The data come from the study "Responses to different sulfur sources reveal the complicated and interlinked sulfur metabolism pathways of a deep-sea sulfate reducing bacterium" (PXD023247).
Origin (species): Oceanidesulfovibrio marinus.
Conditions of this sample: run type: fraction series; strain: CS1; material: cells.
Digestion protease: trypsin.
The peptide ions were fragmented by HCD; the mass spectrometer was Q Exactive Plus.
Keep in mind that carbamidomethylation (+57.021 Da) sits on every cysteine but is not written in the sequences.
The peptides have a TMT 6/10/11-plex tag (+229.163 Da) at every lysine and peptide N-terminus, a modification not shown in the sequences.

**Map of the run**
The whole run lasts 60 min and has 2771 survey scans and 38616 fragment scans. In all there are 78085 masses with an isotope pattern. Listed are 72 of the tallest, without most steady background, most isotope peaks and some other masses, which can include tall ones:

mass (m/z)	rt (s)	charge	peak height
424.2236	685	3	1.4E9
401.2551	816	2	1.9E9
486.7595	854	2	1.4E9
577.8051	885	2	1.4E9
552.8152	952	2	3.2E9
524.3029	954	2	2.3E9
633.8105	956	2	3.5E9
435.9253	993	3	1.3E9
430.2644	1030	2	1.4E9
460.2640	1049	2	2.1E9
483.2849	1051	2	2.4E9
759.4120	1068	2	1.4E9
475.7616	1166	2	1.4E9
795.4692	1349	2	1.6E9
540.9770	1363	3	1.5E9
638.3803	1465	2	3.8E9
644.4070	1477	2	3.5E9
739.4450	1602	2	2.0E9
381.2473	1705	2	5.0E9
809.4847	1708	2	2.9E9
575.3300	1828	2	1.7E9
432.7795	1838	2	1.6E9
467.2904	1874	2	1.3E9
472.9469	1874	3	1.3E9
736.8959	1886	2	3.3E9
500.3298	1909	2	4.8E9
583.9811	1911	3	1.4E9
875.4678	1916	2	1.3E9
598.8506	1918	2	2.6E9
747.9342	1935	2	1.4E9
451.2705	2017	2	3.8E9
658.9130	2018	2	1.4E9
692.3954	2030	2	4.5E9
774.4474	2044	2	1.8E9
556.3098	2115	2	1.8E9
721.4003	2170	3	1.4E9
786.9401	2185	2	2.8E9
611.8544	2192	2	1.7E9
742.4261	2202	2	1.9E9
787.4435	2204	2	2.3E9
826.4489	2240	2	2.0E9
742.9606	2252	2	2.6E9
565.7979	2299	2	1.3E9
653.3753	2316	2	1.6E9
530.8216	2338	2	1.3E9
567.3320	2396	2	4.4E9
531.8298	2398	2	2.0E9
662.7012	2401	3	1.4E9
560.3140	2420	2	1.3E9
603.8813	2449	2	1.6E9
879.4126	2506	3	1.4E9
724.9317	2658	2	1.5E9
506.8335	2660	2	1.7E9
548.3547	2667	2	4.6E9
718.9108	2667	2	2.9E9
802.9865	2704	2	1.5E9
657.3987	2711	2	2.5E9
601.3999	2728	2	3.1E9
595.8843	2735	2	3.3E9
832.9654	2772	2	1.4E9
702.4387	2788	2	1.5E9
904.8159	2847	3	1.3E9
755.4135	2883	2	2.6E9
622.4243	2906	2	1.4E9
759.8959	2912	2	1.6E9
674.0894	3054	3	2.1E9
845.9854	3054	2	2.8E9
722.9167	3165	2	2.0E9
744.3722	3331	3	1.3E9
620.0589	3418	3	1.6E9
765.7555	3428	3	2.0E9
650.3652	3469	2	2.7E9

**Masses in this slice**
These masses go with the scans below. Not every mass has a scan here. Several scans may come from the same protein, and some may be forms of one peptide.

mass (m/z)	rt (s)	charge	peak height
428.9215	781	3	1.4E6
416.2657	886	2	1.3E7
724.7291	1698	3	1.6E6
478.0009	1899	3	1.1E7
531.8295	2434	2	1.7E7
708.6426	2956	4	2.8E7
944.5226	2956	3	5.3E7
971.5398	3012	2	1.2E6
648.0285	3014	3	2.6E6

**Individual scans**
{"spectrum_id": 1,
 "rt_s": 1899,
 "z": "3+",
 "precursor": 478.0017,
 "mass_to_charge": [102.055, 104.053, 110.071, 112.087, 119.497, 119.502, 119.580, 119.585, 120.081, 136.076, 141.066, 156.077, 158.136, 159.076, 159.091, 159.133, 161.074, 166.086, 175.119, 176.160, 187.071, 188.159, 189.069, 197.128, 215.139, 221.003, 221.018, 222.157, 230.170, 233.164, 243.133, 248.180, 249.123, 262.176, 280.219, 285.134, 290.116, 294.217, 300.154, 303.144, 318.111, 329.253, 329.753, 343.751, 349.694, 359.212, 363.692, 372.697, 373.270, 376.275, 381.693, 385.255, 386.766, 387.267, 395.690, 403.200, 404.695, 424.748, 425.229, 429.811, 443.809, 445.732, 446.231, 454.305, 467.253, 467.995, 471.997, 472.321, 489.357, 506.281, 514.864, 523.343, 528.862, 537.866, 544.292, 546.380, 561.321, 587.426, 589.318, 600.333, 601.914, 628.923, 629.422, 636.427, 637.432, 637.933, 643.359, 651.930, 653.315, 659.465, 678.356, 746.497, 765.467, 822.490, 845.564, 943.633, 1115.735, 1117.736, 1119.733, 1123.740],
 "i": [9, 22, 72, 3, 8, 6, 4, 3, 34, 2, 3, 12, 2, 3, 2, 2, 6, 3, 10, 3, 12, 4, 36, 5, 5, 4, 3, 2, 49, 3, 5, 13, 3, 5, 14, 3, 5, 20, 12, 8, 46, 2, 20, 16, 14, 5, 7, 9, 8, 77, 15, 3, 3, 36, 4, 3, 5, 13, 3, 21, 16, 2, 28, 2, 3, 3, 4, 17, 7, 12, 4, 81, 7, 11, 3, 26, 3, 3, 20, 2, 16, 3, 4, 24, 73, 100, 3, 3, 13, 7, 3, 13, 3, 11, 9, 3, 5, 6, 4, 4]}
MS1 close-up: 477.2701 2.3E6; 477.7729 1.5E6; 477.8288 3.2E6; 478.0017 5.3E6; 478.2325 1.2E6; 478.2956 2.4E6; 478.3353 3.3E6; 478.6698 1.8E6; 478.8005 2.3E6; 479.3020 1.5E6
Best hit: KVSLGLK
Confidence: 99%
Protein: Small ribosomal subunit protein bS1 (DQK91_03295, A0A6P1ZKT8)
Interpreted peaks: {"230.170": "intact tag", "294.217": "b1^2", "343.751": "b2^2", "376.275": "y1", "387.267": "b3^2", "443.809": "b4^2", "471.997": "prec-H2O^3", "472.321": "b5^2", "489.357": "y2", "528.862": "b6^2", "546.380": "y3", "587.426": "b1", "659.465": "y4", "746.497": "y5", "845.564": "y6", "943.633": "b5"}

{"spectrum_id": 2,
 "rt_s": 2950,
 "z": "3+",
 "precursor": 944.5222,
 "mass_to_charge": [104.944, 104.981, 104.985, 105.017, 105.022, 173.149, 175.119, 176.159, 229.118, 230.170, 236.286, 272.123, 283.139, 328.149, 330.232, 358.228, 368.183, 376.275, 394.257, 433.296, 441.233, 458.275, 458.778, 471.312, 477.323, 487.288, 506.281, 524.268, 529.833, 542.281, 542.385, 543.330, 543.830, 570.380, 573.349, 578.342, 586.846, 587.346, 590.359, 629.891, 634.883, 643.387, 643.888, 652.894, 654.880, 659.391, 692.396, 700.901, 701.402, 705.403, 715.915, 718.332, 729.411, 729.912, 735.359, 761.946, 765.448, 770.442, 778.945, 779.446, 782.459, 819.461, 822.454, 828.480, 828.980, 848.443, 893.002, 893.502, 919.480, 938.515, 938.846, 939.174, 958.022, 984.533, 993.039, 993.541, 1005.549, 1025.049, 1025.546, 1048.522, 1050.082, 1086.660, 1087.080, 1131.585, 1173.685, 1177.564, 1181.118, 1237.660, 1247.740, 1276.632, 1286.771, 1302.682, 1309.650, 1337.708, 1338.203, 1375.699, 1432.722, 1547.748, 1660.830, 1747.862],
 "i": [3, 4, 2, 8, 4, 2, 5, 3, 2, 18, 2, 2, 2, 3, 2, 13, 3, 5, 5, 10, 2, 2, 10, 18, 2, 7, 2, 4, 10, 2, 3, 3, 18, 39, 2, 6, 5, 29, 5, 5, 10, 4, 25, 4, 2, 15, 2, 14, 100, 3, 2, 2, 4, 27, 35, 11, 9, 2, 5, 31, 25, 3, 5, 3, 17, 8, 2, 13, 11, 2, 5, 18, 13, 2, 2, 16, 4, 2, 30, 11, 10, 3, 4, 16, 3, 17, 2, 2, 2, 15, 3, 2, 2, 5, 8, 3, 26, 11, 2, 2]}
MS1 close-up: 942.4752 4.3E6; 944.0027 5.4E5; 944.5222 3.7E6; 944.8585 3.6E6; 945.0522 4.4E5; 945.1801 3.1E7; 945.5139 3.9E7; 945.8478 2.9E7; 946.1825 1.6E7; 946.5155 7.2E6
Best hit: QLVPDPWEDITEKYPEGK
Confidence: 99%
Protein: Small ribosomal subunit protein bS1 (DQK91_03295, A0A6P1ZKT8)
Interpreted peaks: {"230.170": "intact tag", "330.232": "a1", "358.228": "b1", "376.275": "y1", "433.296": "y2", "471.312": "b2", "542.385": "a3", "570.380": "b3", "590.359": "y6^2", "654.880": "y7^2", "659.391": "y4", "705.403": "y8^2", "761.946": "y9^2", "782.459": "b5", "819.461": "y10^2", "822.454": "y5", "938.515": "prec-H2O^3", "938.846": "prec-NH3^3", "1005.549": "b13^2", "1025.546": "y13^2", "1087.080": "b14^2", "1131.585": "y15^2", "1181.118": "y16^2", "1237.660": "y17^2", "1309.650": "b9"}

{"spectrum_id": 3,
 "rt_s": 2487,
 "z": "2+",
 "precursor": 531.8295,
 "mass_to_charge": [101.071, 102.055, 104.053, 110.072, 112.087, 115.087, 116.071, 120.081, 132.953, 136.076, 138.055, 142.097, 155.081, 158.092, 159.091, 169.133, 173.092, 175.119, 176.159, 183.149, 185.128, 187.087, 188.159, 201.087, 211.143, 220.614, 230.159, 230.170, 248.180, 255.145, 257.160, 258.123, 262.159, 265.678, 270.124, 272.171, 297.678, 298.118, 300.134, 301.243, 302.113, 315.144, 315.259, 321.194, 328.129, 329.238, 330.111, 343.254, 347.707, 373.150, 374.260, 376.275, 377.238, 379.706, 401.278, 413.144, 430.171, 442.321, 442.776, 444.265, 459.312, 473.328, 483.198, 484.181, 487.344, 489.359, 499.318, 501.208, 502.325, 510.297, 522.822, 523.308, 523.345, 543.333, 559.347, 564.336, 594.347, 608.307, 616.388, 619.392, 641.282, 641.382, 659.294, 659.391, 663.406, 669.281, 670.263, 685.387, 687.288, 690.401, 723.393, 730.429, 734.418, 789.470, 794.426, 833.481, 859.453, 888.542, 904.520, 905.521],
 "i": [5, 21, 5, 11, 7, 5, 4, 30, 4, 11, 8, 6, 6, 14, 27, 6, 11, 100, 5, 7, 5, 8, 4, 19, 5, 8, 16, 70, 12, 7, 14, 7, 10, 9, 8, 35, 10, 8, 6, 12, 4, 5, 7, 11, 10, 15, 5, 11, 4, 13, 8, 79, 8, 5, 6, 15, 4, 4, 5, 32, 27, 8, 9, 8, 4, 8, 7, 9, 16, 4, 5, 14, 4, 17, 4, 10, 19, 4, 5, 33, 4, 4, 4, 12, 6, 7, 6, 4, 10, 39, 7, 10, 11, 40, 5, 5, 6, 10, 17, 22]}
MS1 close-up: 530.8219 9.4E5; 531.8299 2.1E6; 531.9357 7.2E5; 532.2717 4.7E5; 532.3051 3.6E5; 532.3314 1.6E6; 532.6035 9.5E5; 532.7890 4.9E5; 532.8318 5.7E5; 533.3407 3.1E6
Best hit: VDVFVVR
Confidence: 98%
Protein: Small ribosomal subunit protein bS1 (DQK91_03295, A0A6P1ZKT8)
Interpreted peaks: {"112.087": "immonium R-NH3", "120.081": "immonium F", "158.092": "y1-NH3", "175.119": "y1", "230.170": "intact tag", "257.160": "y2-NH3", "301.243": "a1", "329.238": "b1", "444.265": "b2", "522.822": "prec-H2O^2", "543.333": "b3", "619.392": "y5", "690.401": "b4", "734.418": "y6", "789.470": "b5", "888.542": "b6"}

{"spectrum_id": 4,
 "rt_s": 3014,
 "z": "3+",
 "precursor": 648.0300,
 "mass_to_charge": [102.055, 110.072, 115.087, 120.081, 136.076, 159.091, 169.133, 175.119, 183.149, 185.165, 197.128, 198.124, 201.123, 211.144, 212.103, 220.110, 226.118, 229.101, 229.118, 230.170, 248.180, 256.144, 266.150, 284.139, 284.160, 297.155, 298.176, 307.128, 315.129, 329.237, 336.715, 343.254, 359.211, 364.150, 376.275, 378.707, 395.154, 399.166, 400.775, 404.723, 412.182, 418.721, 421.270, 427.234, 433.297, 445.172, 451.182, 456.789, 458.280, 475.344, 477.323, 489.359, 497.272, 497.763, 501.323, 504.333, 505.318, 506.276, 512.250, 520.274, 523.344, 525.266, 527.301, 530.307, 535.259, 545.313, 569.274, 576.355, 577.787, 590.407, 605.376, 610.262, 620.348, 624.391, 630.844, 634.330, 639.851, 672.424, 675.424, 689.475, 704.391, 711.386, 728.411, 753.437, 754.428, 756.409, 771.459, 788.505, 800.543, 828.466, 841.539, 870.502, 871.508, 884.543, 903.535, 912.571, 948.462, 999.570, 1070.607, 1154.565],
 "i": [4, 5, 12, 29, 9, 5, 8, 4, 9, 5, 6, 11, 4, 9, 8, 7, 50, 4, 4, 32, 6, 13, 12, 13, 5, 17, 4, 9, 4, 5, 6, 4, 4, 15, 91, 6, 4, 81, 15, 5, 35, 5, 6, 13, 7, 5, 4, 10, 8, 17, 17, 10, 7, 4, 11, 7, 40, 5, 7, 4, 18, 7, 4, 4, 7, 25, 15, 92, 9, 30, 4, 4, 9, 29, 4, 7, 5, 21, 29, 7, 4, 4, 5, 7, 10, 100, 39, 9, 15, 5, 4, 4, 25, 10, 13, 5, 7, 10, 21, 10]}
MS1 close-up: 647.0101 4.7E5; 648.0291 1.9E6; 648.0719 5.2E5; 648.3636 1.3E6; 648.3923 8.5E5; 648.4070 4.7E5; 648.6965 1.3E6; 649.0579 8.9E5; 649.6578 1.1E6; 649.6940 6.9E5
Best hit: Q(deam)VSPNPWDLVAEK
Confidence: 99%
Protein: Small ribosomal subunit protein bS1 (DQK91_03295, A0A6P1ZKT8)
Interpreted peaks: {"102.055": "immonium E", "159.091": "immonium W", "230.170": "intact tag", "266.150": "int(VSP-H2O)", "284.160": "int(VSP)", "359.211": "b1", "376.275": "y1", "399.166": "int(PWD)", "458.280": "b2", "505.318": "y2", "512.250": "int(PWDL)", "527.301": "b3-H2O", "545.313": "b3", "576.355": "y3", "610.262": "int(PNPWD)", "675.424": "y4", "728.411": "a5", "756.409": "b5", "788.505": "y5", "903.535": "y6", "1154.565": "b8"}

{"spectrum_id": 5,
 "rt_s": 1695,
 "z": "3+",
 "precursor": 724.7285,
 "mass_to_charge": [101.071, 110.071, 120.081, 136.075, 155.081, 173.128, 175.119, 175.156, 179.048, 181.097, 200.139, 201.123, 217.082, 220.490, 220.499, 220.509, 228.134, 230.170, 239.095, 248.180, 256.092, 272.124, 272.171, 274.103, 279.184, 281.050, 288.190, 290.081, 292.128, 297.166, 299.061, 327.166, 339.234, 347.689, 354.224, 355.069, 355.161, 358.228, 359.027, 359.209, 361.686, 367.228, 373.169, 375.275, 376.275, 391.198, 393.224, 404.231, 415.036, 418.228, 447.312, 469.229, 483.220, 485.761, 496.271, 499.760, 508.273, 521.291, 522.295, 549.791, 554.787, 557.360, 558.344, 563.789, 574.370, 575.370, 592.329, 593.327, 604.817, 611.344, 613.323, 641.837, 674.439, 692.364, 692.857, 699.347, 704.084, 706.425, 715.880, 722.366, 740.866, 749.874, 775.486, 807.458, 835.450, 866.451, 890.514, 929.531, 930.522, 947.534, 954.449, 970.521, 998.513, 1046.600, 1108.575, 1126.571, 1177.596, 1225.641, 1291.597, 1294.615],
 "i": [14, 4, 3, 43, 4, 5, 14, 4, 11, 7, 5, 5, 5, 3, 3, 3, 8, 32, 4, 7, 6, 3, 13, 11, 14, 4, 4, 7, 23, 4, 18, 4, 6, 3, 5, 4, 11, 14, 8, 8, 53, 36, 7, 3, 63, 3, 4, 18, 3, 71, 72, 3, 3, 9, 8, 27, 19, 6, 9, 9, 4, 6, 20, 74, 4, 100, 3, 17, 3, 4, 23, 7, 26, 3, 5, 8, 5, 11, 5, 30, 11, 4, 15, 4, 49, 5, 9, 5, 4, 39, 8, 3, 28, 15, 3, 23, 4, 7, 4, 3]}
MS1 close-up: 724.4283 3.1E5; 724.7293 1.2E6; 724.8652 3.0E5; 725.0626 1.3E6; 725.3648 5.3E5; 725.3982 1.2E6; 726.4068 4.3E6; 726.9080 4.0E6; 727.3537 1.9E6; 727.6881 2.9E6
Best hit: HPEEIYQVGDTVQAK
Confidence: 99%
Protein: Small ribosomal subunit protein bS1 (DQK91_03295, A0A6P1ZKT8)
Interpreted peaks: {"101.071": "immonium Q", "110.071": "immonium H", "136.075": "immonium Y", "173.128": "int(TV-CO)", "200.139": "int(QV-CO)", "201.123": "int(TV)", "217.082": "int(DT)", "228.134": "int(QV)", "230.170": "intact tag", "256.092": "int(GDT-H2O)", "272.124": "int(VGD)", "274.103": "int(GDT)", "288.190": "y3^2", "292.128": "int(YQ)", "297.166": "b3^2", "339.234": "a1", "361.686": "b4^2", "367.228": "b1", "373.169": "int(VGDT)", "376.275": "y1", "391.198": "int(YQV)", "418.228": "b5^2", "447.312": "y2", "469.229": "int(PEEI)", "499.760": "b6^2", "554.787": "b7-H2O^2", "557.360": "y3-H2O", "558.344": "y3-NH3", "563.789": "b7^2", "575.370": "y3", "593.327": "b3", "613.323": "b8^2", "641.837": "b9^2", "674.439": "y4", "699.347": "b10^2", "722.366": "b4", "740.866": "b11-H2O^2", "749.874": "b11^2", "775.486": "y5", "807.458": "a5", "835.450": "b5", "890.514": "y6", "929.531": "y7-H2O", "947.534": "y7", "970.521": "a6", "998.513": "b6", "1046.600": "y8", "1126.571": "b7", "1225.641": "b8"}

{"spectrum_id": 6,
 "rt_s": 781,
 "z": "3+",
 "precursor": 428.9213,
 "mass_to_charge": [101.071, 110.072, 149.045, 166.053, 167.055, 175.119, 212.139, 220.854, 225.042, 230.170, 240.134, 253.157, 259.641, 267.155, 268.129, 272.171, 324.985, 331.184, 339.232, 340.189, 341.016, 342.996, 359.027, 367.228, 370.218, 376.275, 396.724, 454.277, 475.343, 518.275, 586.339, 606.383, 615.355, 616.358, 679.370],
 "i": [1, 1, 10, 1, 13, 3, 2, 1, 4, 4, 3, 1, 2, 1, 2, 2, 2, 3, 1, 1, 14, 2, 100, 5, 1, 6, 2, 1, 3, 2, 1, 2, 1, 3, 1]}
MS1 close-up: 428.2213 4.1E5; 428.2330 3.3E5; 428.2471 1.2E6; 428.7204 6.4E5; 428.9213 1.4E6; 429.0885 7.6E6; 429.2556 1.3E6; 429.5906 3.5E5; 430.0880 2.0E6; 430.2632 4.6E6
Best hit: HPSQMVK
Confidence: 90%
Protein: Small ribosomal subunit protein bS1 (DQK91_03295, A0A6P1ZKT8)
Interpreted peaks: {"101.071": "immonium Q", "110.072": "immonium H", "230.170": "intact tag", "267.155": "b3-H2O^2", "331.184": "b4-H2O^2", "339.232": "a1", "340.189": "b4^2", "367.228": "b1", "376.275": "y1", "475.343": "y2", "606.383": "y3", "679.370": "b4"}

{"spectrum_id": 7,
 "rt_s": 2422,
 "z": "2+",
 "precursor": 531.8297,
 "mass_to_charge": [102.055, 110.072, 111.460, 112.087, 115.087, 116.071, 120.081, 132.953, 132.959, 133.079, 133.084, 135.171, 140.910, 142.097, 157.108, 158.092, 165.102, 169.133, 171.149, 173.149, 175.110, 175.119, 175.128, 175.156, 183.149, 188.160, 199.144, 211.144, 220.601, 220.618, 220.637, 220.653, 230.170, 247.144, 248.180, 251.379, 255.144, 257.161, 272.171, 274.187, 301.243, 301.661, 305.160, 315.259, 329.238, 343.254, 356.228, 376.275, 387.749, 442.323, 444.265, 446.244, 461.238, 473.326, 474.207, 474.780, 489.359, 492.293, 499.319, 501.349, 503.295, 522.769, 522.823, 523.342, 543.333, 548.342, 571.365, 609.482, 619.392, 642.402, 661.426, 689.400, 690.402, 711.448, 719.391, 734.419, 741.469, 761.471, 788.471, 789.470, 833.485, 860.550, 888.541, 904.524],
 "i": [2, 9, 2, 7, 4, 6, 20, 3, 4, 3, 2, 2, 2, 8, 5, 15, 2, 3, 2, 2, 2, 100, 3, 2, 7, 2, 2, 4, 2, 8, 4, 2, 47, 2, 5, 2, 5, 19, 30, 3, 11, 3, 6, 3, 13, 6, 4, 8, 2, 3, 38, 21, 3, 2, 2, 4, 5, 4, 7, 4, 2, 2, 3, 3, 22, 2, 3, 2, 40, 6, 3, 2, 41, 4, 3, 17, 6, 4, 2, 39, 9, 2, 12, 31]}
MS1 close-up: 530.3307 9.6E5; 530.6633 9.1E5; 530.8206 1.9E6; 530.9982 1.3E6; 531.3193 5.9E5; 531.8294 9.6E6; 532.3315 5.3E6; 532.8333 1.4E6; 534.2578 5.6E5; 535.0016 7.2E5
The same precursor as scan 3. Shared peaks include that scan's b2, b3, b4, b5, b6, y1, y5 and y6.
Best hit: VDVFVVR
Confidence: 98%
Protein: Small ribosomal subunit protein bS1 (DQK91_03295, A0A6P1ZKT8)
Interpreted peaks: {"112.087": "immonium R-NH3", "120.081": "immonium F", "157.108": "y1-H2O", "158.092": "y1-NH3", "171.149": "int(VV-CO)", "175.119": "y1", "199.144": "int(VV)", "230.170": "intact tag", "247.144": "int(VF)", "257.161": "y2-NH3", "274.187": "y2", "301.243": "a1", "329.238": "b1", "356.228": "y3-NH3", "444.265": "b2", "461.238": "int(DVFV)", "503.295": "y4-NH3", "522.823": "prec-H2O^2", "543.333": "b3", "619.392": "y5", "690.402": "b4", "734.419": "y6", "761.471": "a5", "789.470": "b5", "888.541": "b6"}

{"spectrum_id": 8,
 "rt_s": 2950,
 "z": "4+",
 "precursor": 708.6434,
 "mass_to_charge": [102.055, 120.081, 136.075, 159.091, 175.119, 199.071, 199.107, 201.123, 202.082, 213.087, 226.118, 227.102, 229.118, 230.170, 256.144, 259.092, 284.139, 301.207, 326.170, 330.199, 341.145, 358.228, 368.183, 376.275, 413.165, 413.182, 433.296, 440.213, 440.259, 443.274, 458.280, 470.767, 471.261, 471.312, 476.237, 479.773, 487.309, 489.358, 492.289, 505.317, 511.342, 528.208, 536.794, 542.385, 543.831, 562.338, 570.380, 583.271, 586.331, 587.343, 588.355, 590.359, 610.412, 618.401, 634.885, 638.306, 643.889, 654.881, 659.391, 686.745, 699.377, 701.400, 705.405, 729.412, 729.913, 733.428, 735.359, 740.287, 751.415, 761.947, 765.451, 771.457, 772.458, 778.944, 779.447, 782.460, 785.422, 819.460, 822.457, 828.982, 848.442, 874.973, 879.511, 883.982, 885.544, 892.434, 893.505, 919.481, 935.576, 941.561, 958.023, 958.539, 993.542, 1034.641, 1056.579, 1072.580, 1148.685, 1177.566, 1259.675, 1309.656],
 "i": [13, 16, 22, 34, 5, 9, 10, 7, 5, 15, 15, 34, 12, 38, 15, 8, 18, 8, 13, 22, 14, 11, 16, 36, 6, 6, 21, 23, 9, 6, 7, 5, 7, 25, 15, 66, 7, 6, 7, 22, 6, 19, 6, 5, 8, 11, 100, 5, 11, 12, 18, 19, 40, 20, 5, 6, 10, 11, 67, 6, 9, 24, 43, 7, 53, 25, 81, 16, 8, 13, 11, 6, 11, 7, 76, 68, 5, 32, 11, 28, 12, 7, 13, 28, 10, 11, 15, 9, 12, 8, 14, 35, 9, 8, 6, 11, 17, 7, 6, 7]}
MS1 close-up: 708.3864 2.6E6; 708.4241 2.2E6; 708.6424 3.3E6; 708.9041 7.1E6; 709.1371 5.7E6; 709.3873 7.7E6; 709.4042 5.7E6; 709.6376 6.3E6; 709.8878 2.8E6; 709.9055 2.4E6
Same neutral mass as scan 2, at another charge and at about the same time. Recurring here: scan 2's y2, y4, y5, y6^2, y7^2, y8^2, y9^2 and y10^2.
Best hit: QLVPDPWEDITEKYPEGK
Confidence: 99%
Protein: Small ribosomal subunit protein bS1 (DQK91_03295, A0A6P1ZKT8)
Interpreted peaks: {"102.055": "immonium E", "136.075": "immonium Y", "159.091": "immonium W", "230.170": "intact tag", "330.199": "y4^2", "358.228": "b1", "376.275": "y1", "413.182": "int(PWE)", "433.296": "y2", "471.312": "b2", "528.208": "int(DPWE)", "542.385": "a3", "562.338": "y3", "570.380": "b3", "588.355": "int(TEK)", "590.359": "y6^2", "654.881": "y7^2", "659.391": "y4", "705.405": "y8^2", "740.287": "int(PDPWED)", "751.415": "int(TEKY)", "761.947": "y9^2", "782.460": "b5", "819.460": "y10^2", "822.457": "y5", "874.973": "y11-H2O^2", "879.511": "b6", "883.982": "y11^2", "1309.656": "b9"}

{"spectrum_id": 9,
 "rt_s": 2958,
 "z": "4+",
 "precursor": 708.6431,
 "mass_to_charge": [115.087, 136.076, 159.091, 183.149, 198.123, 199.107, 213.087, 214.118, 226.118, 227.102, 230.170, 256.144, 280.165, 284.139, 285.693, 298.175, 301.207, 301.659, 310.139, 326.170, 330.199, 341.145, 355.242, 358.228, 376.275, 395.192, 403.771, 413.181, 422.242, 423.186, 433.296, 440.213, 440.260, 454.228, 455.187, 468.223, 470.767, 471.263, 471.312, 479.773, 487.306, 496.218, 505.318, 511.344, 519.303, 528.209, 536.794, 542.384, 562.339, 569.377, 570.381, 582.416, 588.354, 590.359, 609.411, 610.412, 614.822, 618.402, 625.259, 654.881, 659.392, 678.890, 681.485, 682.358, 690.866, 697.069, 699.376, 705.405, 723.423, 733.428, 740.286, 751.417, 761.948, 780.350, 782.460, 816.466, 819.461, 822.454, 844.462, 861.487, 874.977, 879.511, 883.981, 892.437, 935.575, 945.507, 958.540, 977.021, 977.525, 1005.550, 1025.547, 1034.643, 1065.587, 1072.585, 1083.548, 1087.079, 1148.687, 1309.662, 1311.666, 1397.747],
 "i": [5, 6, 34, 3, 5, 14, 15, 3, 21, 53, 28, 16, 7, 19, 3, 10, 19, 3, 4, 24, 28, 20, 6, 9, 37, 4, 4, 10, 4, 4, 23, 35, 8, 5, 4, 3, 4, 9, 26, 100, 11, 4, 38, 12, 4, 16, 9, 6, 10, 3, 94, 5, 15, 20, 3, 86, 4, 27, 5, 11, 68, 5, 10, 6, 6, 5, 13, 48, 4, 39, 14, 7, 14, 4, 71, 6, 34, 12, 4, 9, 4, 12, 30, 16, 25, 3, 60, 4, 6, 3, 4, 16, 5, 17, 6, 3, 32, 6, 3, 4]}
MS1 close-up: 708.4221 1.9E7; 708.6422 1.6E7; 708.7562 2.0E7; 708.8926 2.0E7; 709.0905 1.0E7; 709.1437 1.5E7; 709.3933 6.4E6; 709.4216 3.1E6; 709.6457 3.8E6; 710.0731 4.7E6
The same precursor as scan 8 and at about the same time. Recurring here: that scan's y4^2, y5, y6^2, y7^2, y8^2, y9^2, y10^2 and y11^2.
Best hit: QLVPDPWEDITEKYPEGK
Confidence: 99%
Protein: Small ribosomal subunit protein bS1 (DQK91_03295, A0A6P1ZKT8)
Interpreted peaks: {"136.076": "immonium Y", "159.091": "immonium W", "230.170": "intact tag", "310.139": "int(PDP)", "330.199": "y4^2", "358.228": "b1", "376.275": "y1", "413.181": "int(PWE)", "433.296": "y2", "471.312": "b2", "496.218": "int(PDPW)", "528.209": "int(DPWE)", "542.384": "a3", "562.339": "y3", "570.381": "b3", "588.354": "int(TEK)", "590.359": "y6^2", "625.259": "int(PDPWE)", "654.881": "y7^2", "659.392": "y4", "705.405": "y8^2", "740.286": "int(PDPWED)", "751.417": "int(TEKY)", "761.948": "y9^2", "782.460": "b5", "819.461": "y10^2", "822.454": "y5", "874.977": "y11-H2O^2", "879.511": "b6", "883.981": "y11^2", "977.021": "y12^2", "977.525": "y12^2 M+1", "1005.550": "b13^2", "1025.547": "y13^2", "1065.587": "b7", "1087.079": "b14^2", "1309.662": "b9"}

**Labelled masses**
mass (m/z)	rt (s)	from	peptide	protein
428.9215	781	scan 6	HPSQMVK	Small ribosomal subunit protein bS1 (A0A6P1ZKT8)
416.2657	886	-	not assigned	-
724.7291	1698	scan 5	HPEEIYQVGDTVQAK	Small ribosomal subunit protein bS1 (A0A6P1ZKT8)
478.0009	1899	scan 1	KVSLGLK	Small ribosomal subunit protein bS1 (A0A6P1ZKT8)
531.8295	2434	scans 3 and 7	VDVFVVR	Small ribosomal subunit protein bS1 (A0A6P1ZKT8)
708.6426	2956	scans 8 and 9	QLVPDPWEDITEKYPEGK	Small ribosomal subunit protein bS1 (A0A6P1ZKT8)
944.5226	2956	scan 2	QLVPDPWEDITEKYPEGK	Small ribosomal subunit protein bS1 (A0A6P1ZKT8)
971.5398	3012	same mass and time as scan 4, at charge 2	Q(deam)VSPNPWDLVAEK	Small ribosomal subunit protein bS1 (A0A6P1ZKT8)
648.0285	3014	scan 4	Q(deam)VSPNPWDLVAEK	Small ribosomal subunit protein bS1 (A0A6P1ZKT8)

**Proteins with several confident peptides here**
- Scans 1, 2, 3, 4, 5, 6, 7, 8 and 9: 6 peptides of Small ribosomal subunit protein bS1 (DQK91_03295, A0A6P1ZKT8). These scans cover residues 84-90, 270-294, 333-339, 364-376 and 420-434 of its 575 residues.